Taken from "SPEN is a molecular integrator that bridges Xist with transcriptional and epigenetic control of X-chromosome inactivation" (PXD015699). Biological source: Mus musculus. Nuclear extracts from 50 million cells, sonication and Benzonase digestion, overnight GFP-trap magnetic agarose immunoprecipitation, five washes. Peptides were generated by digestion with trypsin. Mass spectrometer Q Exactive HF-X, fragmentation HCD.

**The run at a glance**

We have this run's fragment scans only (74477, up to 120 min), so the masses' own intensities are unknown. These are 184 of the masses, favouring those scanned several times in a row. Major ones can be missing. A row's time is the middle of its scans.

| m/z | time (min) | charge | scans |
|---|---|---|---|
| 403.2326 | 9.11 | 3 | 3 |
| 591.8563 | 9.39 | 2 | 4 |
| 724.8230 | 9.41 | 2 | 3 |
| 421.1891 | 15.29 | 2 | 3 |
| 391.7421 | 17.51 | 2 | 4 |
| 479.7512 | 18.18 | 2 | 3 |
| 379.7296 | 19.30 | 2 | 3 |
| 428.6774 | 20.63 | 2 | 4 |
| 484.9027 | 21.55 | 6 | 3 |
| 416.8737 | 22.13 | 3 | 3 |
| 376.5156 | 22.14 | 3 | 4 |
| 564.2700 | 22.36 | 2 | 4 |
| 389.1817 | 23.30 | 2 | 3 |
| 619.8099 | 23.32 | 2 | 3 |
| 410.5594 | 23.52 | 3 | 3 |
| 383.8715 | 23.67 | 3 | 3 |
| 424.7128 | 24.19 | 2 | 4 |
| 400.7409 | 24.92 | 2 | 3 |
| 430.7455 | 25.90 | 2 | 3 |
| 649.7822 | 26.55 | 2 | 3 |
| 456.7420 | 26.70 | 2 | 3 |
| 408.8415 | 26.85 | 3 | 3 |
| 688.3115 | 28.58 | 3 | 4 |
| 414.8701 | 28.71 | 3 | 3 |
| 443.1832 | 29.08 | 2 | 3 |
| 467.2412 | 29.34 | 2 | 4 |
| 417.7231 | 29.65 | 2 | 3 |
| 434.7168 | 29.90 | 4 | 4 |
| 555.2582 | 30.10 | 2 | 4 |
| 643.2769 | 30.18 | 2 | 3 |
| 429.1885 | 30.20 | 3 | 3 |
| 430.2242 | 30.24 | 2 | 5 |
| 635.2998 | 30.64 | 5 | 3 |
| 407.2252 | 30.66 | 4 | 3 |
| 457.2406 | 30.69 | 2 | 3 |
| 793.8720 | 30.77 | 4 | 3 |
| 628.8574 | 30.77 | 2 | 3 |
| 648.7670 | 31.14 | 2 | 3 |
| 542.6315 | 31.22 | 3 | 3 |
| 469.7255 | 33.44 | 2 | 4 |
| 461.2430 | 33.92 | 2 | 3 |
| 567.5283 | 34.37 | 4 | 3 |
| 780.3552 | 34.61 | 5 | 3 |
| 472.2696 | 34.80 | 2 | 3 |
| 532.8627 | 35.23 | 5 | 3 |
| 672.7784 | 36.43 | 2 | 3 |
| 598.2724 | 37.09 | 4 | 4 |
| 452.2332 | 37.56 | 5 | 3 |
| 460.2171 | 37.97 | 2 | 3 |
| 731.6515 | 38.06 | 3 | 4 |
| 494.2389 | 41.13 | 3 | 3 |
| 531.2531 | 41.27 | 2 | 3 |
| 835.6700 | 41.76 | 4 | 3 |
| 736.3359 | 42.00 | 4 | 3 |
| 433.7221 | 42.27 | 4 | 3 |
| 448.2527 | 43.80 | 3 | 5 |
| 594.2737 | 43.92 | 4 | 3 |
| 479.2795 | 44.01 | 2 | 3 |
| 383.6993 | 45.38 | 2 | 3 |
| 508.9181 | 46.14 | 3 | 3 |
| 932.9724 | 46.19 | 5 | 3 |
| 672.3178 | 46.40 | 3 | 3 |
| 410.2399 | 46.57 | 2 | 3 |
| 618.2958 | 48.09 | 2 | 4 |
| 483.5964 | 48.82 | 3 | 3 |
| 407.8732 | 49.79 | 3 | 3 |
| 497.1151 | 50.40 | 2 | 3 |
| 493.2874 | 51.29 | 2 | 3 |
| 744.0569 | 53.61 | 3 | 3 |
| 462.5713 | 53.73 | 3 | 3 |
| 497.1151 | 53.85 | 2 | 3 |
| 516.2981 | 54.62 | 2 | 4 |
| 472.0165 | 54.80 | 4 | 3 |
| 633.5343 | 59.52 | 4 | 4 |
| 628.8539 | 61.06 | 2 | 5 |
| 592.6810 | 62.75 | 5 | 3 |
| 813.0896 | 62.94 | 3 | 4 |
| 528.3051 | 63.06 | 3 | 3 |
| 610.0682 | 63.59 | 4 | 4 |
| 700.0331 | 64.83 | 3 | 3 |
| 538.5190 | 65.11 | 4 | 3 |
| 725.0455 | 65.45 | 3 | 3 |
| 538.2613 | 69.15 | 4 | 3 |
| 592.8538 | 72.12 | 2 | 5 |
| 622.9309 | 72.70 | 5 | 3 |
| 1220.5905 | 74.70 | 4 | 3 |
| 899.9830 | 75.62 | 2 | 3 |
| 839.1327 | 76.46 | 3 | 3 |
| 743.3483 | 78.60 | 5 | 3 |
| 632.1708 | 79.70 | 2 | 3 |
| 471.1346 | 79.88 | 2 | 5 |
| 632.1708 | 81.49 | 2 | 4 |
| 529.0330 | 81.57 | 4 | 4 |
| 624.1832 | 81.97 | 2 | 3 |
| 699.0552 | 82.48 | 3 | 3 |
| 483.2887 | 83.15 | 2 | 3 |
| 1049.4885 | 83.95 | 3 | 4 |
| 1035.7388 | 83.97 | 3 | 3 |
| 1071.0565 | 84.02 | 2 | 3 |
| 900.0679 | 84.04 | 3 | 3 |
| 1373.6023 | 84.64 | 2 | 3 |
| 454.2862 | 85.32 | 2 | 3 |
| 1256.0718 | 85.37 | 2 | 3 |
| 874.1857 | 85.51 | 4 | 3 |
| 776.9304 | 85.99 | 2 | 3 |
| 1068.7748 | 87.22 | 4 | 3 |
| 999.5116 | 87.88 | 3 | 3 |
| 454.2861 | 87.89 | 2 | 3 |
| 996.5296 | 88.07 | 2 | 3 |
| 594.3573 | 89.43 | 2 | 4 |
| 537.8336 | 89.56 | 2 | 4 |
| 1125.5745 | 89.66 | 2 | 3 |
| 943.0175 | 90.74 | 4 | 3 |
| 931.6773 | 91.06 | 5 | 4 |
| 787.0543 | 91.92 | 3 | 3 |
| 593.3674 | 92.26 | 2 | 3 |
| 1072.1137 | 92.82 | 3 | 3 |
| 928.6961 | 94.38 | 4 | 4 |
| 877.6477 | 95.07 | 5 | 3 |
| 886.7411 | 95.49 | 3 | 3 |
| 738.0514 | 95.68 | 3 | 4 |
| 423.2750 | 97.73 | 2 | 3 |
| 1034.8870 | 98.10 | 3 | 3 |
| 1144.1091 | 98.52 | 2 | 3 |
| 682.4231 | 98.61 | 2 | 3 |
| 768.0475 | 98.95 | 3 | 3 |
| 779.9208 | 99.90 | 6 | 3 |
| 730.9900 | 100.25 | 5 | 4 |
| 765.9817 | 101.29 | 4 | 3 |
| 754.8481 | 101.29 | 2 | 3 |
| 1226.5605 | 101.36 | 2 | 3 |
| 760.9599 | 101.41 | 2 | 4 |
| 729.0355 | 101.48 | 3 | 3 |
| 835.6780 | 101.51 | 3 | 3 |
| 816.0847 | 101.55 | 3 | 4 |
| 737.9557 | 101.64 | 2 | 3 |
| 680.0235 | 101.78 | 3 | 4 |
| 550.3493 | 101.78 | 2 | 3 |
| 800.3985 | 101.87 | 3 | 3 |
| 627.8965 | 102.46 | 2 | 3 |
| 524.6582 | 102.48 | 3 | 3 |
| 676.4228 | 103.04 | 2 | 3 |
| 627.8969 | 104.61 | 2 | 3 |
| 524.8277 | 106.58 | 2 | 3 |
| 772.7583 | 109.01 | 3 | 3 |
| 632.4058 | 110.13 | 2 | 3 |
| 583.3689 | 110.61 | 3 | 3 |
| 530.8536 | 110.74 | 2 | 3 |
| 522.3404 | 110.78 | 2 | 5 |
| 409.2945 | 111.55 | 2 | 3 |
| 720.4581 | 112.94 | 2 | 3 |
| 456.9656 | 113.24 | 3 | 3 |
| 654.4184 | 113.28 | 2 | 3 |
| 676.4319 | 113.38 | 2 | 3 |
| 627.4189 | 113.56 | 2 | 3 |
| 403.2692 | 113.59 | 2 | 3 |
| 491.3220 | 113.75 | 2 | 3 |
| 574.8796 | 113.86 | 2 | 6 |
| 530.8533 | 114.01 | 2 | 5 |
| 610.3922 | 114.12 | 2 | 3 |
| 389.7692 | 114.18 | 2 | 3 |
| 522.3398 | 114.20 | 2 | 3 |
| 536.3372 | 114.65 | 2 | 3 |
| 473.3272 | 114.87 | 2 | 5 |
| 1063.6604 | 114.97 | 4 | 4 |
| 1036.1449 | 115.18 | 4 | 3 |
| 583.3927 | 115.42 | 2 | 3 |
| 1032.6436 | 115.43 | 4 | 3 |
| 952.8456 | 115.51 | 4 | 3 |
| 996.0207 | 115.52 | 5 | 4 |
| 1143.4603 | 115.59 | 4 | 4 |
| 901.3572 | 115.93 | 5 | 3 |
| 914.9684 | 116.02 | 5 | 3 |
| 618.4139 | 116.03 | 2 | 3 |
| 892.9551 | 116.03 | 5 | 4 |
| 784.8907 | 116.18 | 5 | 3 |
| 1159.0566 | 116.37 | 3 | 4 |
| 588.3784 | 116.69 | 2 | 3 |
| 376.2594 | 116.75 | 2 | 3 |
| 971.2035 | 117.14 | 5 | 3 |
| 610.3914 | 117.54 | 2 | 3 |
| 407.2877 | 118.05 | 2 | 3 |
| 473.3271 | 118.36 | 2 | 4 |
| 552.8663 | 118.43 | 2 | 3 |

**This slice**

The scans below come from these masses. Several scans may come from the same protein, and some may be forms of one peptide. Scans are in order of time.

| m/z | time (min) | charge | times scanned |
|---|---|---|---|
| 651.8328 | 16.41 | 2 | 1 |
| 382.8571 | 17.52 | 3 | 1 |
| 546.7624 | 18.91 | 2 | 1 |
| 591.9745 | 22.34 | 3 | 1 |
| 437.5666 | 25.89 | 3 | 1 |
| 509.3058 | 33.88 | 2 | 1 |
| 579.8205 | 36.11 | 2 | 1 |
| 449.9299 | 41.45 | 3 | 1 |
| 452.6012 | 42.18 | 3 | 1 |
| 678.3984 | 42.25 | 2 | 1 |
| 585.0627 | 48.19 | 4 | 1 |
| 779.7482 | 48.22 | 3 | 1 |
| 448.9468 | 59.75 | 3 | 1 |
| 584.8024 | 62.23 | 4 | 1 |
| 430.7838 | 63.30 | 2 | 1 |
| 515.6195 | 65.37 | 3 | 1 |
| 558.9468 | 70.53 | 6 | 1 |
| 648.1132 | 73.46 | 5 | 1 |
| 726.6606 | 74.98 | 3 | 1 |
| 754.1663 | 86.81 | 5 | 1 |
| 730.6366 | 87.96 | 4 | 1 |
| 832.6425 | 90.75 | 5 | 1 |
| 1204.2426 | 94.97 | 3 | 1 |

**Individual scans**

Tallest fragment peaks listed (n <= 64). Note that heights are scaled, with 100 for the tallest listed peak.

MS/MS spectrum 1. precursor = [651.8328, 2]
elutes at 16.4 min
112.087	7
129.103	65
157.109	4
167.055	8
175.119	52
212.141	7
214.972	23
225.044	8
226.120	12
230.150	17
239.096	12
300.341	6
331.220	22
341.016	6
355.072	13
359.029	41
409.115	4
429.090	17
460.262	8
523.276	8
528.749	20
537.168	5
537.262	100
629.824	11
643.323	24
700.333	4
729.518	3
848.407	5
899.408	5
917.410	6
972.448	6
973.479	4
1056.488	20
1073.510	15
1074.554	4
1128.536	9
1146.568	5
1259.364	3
Peak assignments: 175.119: y1, 331.220: y2, 460.262: y3, 848.407: y6, 1073.510: y8, 537.262: y8 2+, 230.150: b2, 972.448: b8, 1128.536: b9, 157.109: y1-H2O, 700.333: y5-NH3, 1056.488: y8-NH3, 528.749: y8-NH3 2+, 212.141: b2-H2O, 643.323: p-NH3 2+, 226.120: int(PQ), 112.087: R-NH3 immonium
ID: TKPQMQEERR [near certain, 99%]

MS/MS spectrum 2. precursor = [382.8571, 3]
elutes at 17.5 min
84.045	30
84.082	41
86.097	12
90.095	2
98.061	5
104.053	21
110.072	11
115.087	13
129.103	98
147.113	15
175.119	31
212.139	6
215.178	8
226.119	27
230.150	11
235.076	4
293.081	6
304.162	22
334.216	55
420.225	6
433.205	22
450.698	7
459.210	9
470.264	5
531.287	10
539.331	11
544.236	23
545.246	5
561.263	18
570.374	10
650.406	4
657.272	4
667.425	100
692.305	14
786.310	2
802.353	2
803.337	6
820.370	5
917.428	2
Relative to scan 1, this peptide measures about 156.10 Da lighter. The peaks in common include scan 1's b2 and y1. Moved by the same mass, divided by the ion's charge: scan 1's y3 to 304.162 (y2 here), y6 to 692.305 (y5 here), y8 2+ to 459.210 (y7 2+ here).
Peak assignments: 175.119: y1, 304.162: y2, 433.205: y3, 561.263: y4, 692.305: y5, 820.370: y6, 459.210: y7 2+, 230.150: b2, 544.236: y4-NH3, 802.353: y6-H2O, 803.337: y6-NH3, 450.698: y7-NH3 2+, 212.139: b2-H2O, 84.045: E-H2O immonium, 84.082: K-NH3 immonium, 104.053: M immonium
ID: TKPQMQEER [near certain, 98%]

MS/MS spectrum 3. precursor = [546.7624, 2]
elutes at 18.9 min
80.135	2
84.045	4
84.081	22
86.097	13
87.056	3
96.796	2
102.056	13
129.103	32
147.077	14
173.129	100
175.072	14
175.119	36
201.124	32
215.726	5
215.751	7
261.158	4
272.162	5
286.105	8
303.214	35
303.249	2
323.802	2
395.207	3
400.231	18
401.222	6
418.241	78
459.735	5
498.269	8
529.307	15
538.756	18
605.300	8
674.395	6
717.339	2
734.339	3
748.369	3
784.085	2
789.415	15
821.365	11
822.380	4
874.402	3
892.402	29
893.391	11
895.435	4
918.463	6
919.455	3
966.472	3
Peak assignments: 261.158: y2, 605.300: y5, 734.339: y6, 821.365: y7, 892.402: y8, 201.124: b2, 272.162: b3, 129.103: y1-H2O, 874.402: y8-H2O, 173.129: a2, 84.045: E-H2O immonium, 84.081: K-NH3 immonium, 86.097: L/I immonium, 87.056: N immonium, 102.056: E immonium
ID: SIASESQENK [near certain, 99%]

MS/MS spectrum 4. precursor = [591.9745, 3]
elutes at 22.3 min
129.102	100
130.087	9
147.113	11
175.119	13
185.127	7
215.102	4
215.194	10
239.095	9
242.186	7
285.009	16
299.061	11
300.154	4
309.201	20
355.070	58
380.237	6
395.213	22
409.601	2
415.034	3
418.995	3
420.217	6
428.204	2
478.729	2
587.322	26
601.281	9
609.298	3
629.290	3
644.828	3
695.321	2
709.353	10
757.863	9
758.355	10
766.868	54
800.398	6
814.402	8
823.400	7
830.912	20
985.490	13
Peak assignments: 147.113: y1, 395.213: y7 2+, 587.322: y10 2+, 644.828: y11 2+, 709.353: y12 2+, 766.868: y13 2+, 830.912: y14 2+, 242.186: b2, 601.281: b5, 985.490: b8, 814.402: b14 2+, 129.102: y1-H2O, 130.087: y1-NH3, 757.863: y13-H2O 2+, 758.355: y13-NH3 2+
ID: LKDEDLRDSRQEAAK [near certain, 99%]

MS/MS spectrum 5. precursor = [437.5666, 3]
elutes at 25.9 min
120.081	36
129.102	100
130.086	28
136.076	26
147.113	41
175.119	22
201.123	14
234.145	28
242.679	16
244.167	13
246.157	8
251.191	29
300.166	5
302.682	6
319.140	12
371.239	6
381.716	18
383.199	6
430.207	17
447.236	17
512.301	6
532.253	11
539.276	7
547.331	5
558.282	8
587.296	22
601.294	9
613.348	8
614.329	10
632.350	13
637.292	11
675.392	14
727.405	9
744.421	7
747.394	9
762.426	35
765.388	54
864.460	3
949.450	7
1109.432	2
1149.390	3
Peak assignments: 147.113: y1, 234.145: y2, 765.388: y6, 383.199: y6 2+, 864.460: y7, 300.166: b3, 447.236: b4, 539.276: b9 2+, 129.102: y1-H2O, 130.086: y1-NH3, 430.207: b4-NH3, 319.140: int(GNF), 532.253: int(PYRD), 120.081: F immonium, 136.076: Y immonium
ID: KGNFVPYRDSK [near certain, 99%]

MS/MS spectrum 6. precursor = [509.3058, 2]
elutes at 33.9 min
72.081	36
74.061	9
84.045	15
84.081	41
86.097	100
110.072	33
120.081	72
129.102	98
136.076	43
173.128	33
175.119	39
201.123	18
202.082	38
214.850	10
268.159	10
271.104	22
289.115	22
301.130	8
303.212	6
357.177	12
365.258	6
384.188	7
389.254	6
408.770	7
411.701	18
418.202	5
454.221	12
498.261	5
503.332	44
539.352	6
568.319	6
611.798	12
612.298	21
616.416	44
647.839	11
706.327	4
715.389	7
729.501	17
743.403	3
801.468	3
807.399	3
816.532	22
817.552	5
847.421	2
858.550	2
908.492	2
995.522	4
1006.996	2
Peak assignments: 175.119: y1, 303.212: y2, 503.332: y4, 616.416: y5, 729.501: y6, 816.532: y7, 408.770: y7 2+, 202.082: b2, 289.115: b3, 271.104: b3-H2O, 384.188: b4-H2O, 498.261: b5-NH3, 173.128: int(SL-CO), 201.123: int(SL), 84.081: K-NH3 immonium, 86.097: L/I immonium
ID: SNSLISIKR [near certain, 99%]

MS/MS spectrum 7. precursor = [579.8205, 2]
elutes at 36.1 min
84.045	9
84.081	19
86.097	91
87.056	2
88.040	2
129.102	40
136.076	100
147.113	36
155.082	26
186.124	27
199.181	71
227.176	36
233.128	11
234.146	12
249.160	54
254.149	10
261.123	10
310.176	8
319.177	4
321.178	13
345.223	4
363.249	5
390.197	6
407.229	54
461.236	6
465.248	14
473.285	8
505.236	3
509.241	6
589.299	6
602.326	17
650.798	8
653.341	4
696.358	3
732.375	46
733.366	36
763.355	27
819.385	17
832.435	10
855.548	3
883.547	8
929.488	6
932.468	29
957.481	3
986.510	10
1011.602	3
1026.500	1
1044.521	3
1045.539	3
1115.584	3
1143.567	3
Peak assignments: 147.113: y1, 390.197: y3, 461.236: y4, 589.299: y5, 819.385: y7, 932.468: y8, 227.176: b2, 129.102: y1-H2O, 199.181: a2, 84.045: E-H2O immonium, 84.081: K-NH3 immonium, 86.097: L/I immonium, 87.056: N immonium
ID: IILTEQANEK [near certain, 99%]

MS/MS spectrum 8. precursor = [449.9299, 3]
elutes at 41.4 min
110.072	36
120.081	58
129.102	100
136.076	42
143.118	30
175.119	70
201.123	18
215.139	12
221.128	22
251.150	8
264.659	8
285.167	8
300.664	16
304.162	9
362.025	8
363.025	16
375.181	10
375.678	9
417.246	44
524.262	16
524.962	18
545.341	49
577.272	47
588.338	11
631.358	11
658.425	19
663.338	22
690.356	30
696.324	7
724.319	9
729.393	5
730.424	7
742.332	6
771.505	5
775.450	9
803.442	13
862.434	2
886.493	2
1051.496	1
Peak assignments: 175.119: y1, 304.162: y2, 417.246: y3, 545.341: y4, 658.425: y5, 771.505: y6, 285.167: b2, 577.272: b4, 690.356: b5, 803.442: b6, 264.659: y4-NH3 2+, 775.450: a6, 136.076: Y immonium
ID: RQYELLKLER [near certain, 99%]

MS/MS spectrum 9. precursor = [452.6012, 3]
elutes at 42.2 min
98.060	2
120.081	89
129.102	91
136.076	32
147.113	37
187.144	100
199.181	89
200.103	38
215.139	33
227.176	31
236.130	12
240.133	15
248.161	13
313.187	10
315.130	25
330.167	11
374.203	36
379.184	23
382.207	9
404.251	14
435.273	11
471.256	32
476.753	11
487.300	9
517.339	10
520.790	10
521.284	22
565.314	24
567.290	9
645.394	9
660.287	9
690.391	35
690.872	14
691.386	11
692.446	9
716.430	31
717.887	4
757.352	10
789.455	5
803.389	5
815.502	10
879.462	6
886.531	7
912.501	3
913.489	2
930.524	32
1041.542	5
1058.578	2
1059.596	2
Peak assignments: 147.113: y1, 404.251: y3, 517.339: y4, 645.394: y5, 716.430: y6, 815.502: y7, 930.524: y8, 1058.578: y9, 565.314: y10 2+, 227.176: b2, 129.102: y1-H2O, 520.790: y9-H2O 2+, 521.284: y9-NH3 2+, 199.181: a2, 313.187: int(LAQ), 315.130: int(AQD)
ID: ILAQDVAQLKEK [near certain, 99%]

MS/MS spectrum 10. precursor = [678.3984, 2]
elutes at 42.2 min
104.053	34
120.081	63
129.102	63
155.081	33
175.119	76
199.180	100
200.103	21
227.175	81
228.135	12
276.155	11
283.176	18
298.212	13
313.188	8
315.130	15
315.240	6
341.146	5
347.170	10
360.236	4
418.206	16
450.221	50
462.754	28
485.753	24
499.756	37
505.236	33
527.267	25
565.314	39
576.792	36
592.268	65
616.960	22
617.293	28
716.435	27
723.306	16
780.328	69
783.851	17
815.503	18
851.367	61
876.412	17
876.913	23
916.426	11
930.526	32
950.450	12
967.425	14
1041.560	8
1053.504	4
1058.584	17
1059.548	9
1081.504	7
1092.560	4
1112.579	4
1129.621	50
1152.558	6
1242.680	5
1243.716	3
The same neutral mass as scan 9, in a different charge state and at about the same time. Recurring here: scan 9's b2, y6, y7, y8, y9 and y10 2+.
Peak assignments: 276.155: y2, 716.435: y6, 815.503: y7, 930.526: y8, 1058.584: y9, 1129.621: y10, 565.314: y10 2+, 227.175: b2, 298.212: b3, 129.102: y1-H2O, 1041.560: y9-NH3, 199.180: a2, 313.188: int(LAQ), 315.130: int(AQD)
ID: ILAQDVAQLKEK [near certain, 99%]

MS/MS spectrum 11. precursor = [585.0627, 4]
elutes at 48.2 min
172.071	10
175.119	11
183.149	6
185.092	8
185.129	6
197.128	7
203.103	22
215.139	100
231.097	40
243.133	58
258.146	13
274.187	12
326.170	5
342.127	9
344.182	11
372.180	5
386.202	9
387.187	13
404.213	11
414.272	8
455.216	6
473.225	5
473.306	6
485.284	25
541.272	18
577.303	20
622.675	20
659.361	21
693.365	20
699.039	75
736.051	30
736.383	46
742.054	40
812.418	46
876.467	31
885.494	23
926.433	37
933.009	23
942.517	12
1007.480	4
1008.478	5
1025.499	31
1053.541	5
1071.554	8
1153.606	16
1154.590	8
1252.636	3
Peak assignments: 404.213: y3, 541.272: y4, 926.433: y7, 1025.499: y8, 1153.606: y9, 577.303: y9 2+, 812.418: y13 2+, 876.467: y14 2+, 933.009: y15 2+, 699.039: y17 3+, 742.054: y18 3+, 243.133: b2, 344.182: b3, 473.225: b4, 258.146: y2-H2O, 386.202: y3-H2O, 387.187: y3-NH3, 1007.480: y8-H2O, 1008.478: y8-NH3, 326.170: b3-H2O, 455.216: b4-H2O, 215.139: a2, 203.103: int(ET-CO), 231.097: int(ET)
ID: IETELKEELVKVEQQHQEK [near certain, 99%]

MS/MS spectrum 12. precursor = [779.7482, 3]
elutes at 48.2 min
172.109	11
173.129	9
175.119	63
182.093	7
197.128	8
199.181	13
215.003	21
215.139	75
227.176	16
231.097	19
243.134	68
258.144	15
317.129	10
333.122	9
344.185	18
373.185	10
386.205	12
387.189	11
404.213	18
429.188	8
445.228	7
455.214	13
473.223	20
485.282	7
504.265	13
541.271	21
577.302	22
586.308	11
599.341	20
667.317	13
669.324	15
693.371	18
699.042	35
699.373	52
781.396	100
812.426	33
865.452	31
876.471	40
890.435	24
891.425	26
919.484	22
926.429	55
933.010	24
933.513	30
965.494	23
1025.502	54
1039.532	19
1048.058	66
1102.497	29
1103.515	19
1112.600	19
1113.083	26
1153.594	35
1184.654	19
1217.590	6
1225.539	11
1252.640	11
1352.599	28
Same neutral mass as scan 11, at another charge and at about the same time. The peaks in common include scan 11's y7, y8, y9, y9 2+, y13 2+, y14 2+, y15 2+ and y17 3+.
Peak assignments: 404.213: y3, 541.271: y4, 669.324: y5, 926.429: y7, 1025.502: y8, 1153.594: y9, 577.302: y9 2+, 812.426: y13 2+, 876.471: y14 2+, 933.010: y15 2+, 1048.058: y17 2+, 699.042: y17 3+, 243.134: b2, 344.185: b3, 473.223: b4, 586.308: b5, 1184.654: b10, 258.144: y2-H2O, 386.205: y3-H2O, 387.189: y3-NH3, 1039.532: y17-NH3 2+, 455.214: b4-H2O, 215.139: a2, 445.228: a4, 231.097: int(ET), 699.373: y17 3+ iso1, 933.513: y15 2+ iso1
ID: IETELKEELVKVEQQHQEK [near certain, 99%]

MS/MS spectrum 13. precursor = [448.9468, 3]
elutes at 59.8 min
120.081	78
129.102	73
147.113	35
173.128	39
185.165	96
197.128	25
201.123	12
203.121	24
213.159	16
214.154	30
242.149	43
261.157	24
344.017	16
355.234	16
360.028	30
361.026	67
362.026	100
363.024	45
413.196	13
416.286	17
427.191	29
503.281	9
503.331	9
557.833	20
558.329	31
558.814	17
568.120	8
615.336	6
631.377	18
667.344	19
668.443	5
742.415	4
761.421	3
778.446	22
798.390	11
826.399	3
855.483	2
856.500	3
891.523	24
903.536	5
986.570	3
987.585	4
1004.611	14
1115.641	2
Peak assignments: 147.113: y1, 261.157: y2, 503.281: y4, 631.377: y5, 778.446: y6, 891.523: y7, 1004.611: y8, 213.159: b2, 129.102: y1-H2O, 761.421: y6-NH3, 987.585: y8-NH3, 1115.641: y9-NH3, 557.833: y9-H2O 2+, 558.329: y9-NH3 2+, 185.165: a2, 355.234: int(IQL), 120.081: F immonium
ID: VIQLLFKEINK [near certain, 99%]

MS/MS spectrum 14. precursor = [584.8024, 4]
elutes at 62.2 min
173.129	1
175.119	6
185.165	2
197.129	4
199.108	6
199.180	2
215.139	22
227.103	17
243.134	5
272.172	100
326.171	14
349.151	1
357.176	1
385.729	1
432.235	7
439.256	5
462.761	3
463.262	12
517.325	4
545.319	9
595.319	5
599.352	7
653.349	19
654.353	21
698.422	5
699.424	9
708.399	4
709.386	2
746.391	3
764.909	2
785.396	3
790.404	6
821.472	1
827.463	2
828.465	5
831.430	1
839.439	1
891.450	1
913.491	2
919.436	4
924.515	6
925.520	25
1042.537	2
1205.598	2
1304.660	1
Peak assignments: 785.396: y7, 913.491: y8, 1042.537: y9, 1205.598: y10, 1304.660: y11, 709.386: y12 2+, 432.235: b3, 545.319: b4, 790.404: b6, 919.436: b7, 517.325: a4, 891.450: a7
ID: RFQIMNEIVYEKIMEHAGK [very likely, 90%]
Apparently also in the isolation window: EIPEVLVDPR, 2+, precursor 583.82. Ions: 175.119: y1, 243.134: b2, 272.172: y2, 599.352: y5, 698.422: y6, 827.463: y7, 924.515: y8

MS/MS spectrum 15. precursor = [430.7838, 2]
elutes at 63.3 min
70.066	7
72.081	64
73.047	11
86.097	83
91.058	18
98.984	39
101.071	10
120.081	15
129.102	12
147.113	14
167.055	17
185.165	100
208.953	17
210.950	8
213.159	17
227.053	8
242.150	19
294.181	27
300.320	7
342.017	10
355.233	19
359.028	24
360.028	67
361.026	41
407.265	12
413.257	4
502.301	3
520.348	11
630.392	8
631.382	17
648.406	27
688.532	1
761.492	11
Compared with scan 13, the neutral mass is about 484.27 Da lighter. The peaks in common include scan 13's b2 and y1. Moved by the same mass: that scan's y6 to 294.181 (y2 here), y7 to 407.265 (y3 here), y8 to 520.348 (y4 here).
Peak assignments: 147.113: y1, 294.181: y2, 407.265: y3, 520.348: y4, 648.406: y5, 761.492: y6, 213.159: b2, 129.102: y1-H2O, 631.382: y5-NH3, 185.165: a2, 242.150: int(IQ), 355.233: int(IQL), 502.301: int(QLLF), 72.081: V immonium, 86.097: L/I immonium, 101.071: Q immonium, 120.081: F immonium
ID: VIQLLFK [near certain, 99%]

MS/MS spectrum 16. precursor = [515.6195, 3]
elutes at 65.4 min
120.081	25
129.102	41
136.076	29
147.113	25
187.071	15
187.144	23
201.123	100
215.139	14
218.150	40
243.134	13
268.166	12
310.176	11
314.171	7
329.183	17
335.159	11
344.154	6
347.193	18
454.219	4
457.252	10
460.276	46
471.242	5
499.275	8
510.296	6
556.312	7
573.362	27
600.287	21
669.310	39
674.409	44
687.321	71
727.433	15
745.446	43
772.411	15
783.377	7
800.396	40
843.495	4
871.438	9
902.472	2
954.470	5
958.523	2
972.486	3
Peak assignments: 147.113: y1, 218.150: y2, 347.193: y3, 460.276: y4, 573.362: y5, 674.409: y6, 745.446: y7, 471.242: b3, 600.287: b4, 687.321: b5, 800.396: b6, 871.438: b7, 972.486: b8, 129.102: y1-H2O, 201.123: y2-NH3, 329.183: y3-H2O, 727.433: y7-H2O, 454.219: b3-NH3, 669.310: b5-H2O, 335.159: b5-H2O 2+, 783.377: b6-NH3, 954.470: b8-H2O, 772.411: a6, 187.144: int(TI-CO), 215.139: int(TI), 243.134: int(LE), 314.171: int(LEA)
ID: QRWESIATILEAK [near certain, 99%]

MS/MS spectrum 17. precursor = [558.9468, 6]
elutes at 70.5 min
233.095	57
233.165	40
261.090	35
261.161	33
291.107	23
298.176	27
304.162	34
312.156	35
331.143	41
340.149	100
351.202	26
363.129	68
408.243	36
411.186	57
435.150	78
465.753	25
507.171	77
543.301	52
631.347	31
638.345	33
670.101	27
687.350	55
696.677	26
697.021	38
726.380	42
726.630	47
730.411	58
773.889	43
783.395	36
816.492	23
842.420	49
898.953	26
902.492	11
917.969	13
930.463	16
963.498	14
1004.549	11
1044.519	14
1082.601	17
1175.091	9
Peak assignments: 304.162: y2, 408.243: y6 2+, 465.753: y7 2+, 773.889: y12 2+, 842.420: y13 2+, 898.953: y14 2+, 1044.519: y16 2+, 696.677: y16 3+, 783.395: y18 3+, 261.090: b2, 233.095: a2
ID: MEADPELSKFLYQLHETEKEDLIREER [very likely, 90%]

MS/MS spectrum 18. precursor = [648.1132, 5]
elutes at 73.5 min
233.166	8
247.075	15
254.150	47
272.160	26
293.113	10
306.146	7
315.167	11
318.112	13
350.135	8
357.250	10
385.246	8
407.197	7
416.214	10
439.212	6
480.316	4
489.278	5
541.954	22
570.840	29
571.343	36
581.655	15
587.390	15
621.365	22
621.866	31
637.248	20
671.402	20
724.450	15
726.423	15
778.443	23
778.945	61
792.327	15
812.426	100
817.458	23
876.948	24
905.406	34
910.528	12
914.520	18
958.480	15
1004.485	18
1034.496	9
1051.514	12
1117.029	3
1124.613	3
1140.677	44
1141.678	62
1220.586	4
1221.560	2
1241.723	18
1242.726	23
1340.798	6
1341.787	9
Peak assignments: 812.426: y14 2+, 541.954: y14 3+, 876.948: y15 2+, 958.480: y16 2+, 1051.514: y18 2+, 1117.029: y19 2+, 792.327: b7, 1004.485: b9, 318.112: int(MDA), 350.135: int(DAY)
ID: FFDHSGTLVMDAYEPEISRLHDSLATER [very likely, 90%]
Apparently also in the isolation window: LSALSQVTPLLTNIEKGR, 3+, precursor 647.38. Ions: 272.160: b3, 385.246: b4, 489.278: y4, 817.458: y7, 1140.677: y10, 1241.723: y11, 1340.798: y12

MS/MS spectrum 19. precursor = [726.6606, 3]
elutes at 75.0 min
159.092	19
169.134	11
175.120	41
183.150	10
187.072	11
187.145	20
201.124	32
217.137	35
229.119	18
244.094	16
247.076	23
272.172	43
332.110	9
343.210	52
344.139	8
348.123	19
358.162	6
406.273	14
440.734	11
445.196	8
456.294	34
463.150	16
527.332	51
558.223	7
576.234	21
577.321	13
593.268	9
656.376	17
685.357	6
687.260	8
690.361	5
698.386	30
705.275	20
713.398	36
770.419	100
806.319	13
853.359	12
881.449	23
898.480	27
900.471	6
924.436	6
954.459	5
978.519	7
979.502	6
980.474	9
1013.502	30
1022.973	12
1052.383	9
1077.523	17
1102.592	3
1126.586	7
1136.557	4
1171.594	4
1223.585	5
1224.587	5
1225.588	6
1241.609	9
Peak assignments: 175.120: y1, 272.172: y2, 343.210: y3, 456.294: y4, 527.332: y5, 656.376: y6, 713.398: y7, 770.419: y8, 898.480: y9, 1013.502: y10, 1126.586: y11, 1241.609: y12, 247.076: b2, 348.123: b3, 463.150: b4, 576.234: b5, 705.275: b6, 806.319: b7, 1052.383: b9, 881.449: y9-NH3, 440.734: y9-H2O 2+, 1224.587: y12-NH3, 558.223: b5-H2O, 687.260: b6-H2O, 187.072: int(GE), 201.124: int(DL-CO), 229.119: int(DL), 244.094: int(DQ), 332.110: int(DTD), 358.162: int(DLE), 445.196: int(DTDL), 1225.588: y12-NH3 iso1
ID: MDTDLETMDLDQGGEALAPR [near certain, 99%]

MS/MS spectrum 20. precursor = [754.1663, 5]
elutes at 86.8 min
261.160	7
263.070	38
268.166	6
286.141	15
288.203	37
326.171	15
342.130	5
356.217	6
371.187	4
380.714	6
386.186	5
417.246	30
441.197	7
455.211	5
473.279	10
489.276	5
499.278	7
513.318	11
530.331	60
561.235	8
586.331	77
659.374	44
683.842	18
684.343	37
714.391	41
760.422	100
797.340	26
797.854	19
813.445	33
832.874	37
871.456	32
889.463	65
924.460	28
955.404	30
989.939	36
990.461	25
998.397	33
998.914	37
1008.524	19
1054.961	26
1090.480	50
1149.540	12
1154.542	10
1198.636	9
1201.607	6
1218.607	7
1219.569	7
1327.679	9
Peak assignments: 288.203: y2, 417.246: y3, 530.331: y4, 659.374: y5, 760.422: y6, 380.714: y6 2+, 889.463: y7, 1149.540: b9, 832.874: b15 2+, 1054.961: b19 2+, 1090.480: b20 2+, 871.456: y7-H2O, 1201.607: y10-NH3, 441.197: b7-H2O 2+, 356.217: int(LEL)
ID: RTFSYDEIHGQDSGAEDSIAKQIESLETELELR [very likely, 90%]

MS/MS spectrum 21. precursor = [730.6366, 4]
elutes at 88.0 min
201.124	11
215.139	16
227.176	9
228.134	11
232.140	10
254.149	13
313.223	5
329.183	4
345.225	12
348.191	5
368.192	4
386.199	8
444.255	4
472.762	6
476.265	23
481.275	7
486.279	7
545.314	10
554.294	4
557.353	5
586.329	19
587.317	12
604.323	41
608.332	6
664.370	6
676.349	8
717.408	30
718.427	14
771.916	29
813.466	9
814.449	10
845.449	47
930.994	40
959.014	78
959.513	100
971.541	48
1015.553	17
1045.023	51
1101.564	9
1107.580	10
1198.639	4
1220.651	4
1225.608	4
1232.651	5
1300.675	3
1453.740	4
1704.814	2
Peak assignments: 232.140: y2, 345.225: y3, 476.265: y4, 604.323: y5, 717.408: y6, 386.199: b4, 1045.023: b19 2+, 1101.564: b20 2+, 813.466: y7-NH3, 368.192: b4-H2O, 329.183: int(TQV)
ID: GTQVYSPEKGRWTELGALDILQMLGR at M+1 [very likely, 90%]

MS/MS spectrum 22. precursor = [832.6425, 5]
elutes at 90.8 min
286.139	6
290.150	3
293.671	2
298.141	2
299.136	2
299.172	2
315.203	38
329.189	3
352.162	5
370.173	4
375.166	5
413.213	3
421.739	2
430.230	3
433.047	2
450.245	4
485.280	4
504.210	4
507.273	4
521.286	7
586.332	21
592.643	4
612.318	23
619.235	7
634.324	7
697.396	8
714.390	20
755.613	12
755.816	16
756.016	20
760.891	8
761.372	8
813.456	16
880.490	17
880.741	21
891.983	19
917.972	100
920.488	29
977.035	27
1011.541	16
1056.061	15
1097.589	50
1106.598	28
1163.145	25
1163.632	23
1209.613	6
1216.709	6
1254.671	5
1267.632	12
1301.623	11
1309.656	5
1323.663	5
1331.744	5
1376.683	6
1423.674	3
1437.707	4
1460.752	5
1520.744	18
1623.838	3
Peak assignments: 315.203: y3, 430.230: y4, 1216.709: y11, 1331.744: y12, 1460.752: y13, 1623.838: y14, 917.972: y16 2+, 612.318: y16 3+, 697.396: b6, 1301.623: b11, 891.983: b15 2+, 920.488: b16 2+, 977.035: b17 2+, 1056.061: b19 2+, 1106.598: b20 2+, 1163.145: b21 2+, 1011.541: b18-H2O 2+, 1097.589: b20-H2O 2+, 286.139: int(DVA), 375.166: int(PNY), 504.210: int(PNYE), 619.235: int(PNYED)
ID: AIRNIEMTQEDVRLIGLSATLPNYEDVATFLRVDPAK [very likely, 90%]

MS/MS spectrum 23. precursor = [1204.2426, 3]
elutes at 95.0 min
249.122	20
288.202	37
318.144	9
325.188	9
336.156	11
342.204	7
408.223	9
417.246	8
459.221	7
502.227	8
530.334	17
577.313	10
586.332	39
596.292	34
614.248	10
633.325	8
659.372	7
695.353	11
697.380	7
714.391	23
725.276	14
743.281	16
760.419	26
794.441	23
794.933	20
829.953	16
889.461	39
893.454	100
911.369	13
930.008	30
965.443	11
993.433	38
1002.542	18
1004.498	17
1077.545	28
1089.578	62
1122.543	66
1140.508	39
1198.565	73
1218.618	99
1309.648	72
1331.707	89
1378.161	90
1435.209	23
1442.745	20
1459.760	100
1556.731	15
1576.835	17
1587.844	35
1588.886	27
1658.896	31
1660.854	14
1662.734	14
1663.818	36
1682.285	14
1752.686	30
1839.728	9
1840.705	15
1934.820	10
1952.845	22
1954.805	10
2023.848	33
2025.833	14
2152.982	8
Compared with scan 20, this peptide measures about 156.09 Da lighter. Shared peaks include scan 20's y2, y3, y4, y5, y6 and y7. Shifted by that mass: that scan's b9 to 993.433 (b8 here).
Peak assignments: 288.202: y2, 417.246: y3, 530.334: y4, 659.372: y5, 760.419: y6, 889.461: y7, 1002.542: y8, 1089.578: y9, 1218.618: y10, 1331.707: y11, 1459.760: y12, 1587.844: y13, 794.441: y13 2+, 1658.896: y14, 829.953: y14 2+, 930.008: y16 2+, 1309.648: y24 2+, 1378.161: y25 2+, 1556.731: y28 2+, 249.122: b2, 336.156: b3, 614.248: b5, 743.281: b6, 993.433: b8, 1752.686: b16, 1839.728: b17, 1952.845: b18, 2023.848: b19, 1140.508: b21 2+, 1442.745: y12-NH3, 318.144: b3-H2O, 725.276: b6-H2O, 911.369: b17-H2O 2+, 1934.820: b18-H2O, 1198.565: p-NH3 3+
ID: TFSYDEIHGQDSGAEDSIAKQIESLETELELR [near certain, 99%]
Apparently also in the isolation window: LLDFGSLSNLQVTQPTVGMNFK, 2+, precursor 1205.13. Ions: 342.204: b3, 408.223: y3, 633.325: b6, 695.353: y6, 893.454: y8

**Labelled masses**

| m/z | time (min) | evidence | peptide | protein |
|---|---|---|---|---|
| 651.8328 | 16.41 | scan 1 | TKPQMQEERR | Snrnp200 |
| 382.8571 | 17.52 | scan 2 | TKPQMQEER | Snrnp200 |
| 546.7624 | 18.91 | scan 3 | SIASESQENK | Kif4 |
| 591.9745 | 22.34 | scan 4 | LKDEDLRDSRQEAAK | Nol7 |
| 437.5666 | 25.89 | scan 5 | KGNFVPYRDSK | Kif4 |
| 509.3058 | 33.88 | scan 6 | SNSLISIKR | Snrnp200 |
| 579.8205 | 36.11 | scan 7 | IILTEQANEK | Kif4 |
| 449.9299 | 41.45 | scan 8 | RQYELLKLER | Kif4 |
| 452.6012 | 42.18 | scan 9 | ILAQDVAQLKEK | Kif4 |
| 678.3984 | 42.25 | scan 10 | ILAQDVAQLKEK | Kif4 |
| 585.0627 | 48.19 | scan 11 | IETELKEELVKVEQQHQEK | Kif4 |
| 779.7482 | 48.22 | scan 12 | IETELKEELVKVEQQHQEK | Kif4 |
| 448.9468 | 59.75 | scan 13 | VIQLLFKEINK | Kif4 |
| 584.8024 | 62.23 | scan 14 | RFQIMNEIVYEKIMEHAGK | Snrnp200 |
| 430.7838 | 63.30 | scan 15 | VIQLLFK | Kif4 |
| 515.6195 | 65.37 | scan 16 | QRWESIATILEAK | Kif4 |
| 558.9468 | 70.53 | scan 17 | MEADPELSKFLYQLHETEKEDLIREER | Snrnp200 |
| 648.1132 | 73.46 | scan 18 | FFDHSGTLVMDAYEPEISRLHDSLATER | Spcs2 |
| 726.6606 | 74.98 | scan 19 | MDTDLETMDLDQGGEALAPR | Snrnp200 |
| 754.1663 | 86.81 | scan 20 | RTFSYDEIHGQDSGAEDSIAKQIESLETELELR | Kif4 |
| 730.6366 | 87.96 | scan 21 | GTQVYSPEKGRWTELGALDILQMLGR at M+1 | Snrnp200 |
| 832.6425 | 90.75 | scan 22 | AIRNIEMTQEDVRLIGLSATLPNYEDVATFLRVDPAK | Snrnp200 |
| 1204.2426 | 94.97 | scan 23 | TFSYDEIHGQDSGAEDSIAKQIESLETELELR | Kif4 |

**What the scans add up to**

- Scans 1, 2, 6, 14, 17, 19, 21 and 22: 8 peptides of U5 small nuclear ribonucleoprotein 200 kDa helicase (Snrnp200, Q6P4T2). These scans cover residues 59-68, 350-376, 387-406, 635-671, 700-718, 830-855 and 2073-2081 of its 2136 residues.
- Scans 3, 5, 7, 8, 9, 10, 11, 12, 13, 15, 16, 20 and 23: 11 peptides of Chromosome-associated kinesin KIF4 (Kif4, P33174). These scans cover residues 118-128, 283-293, 421-430, 683-692, 774-785, 799-831, 853-865, 913-931 and 1194-1203 of its 1231 residues.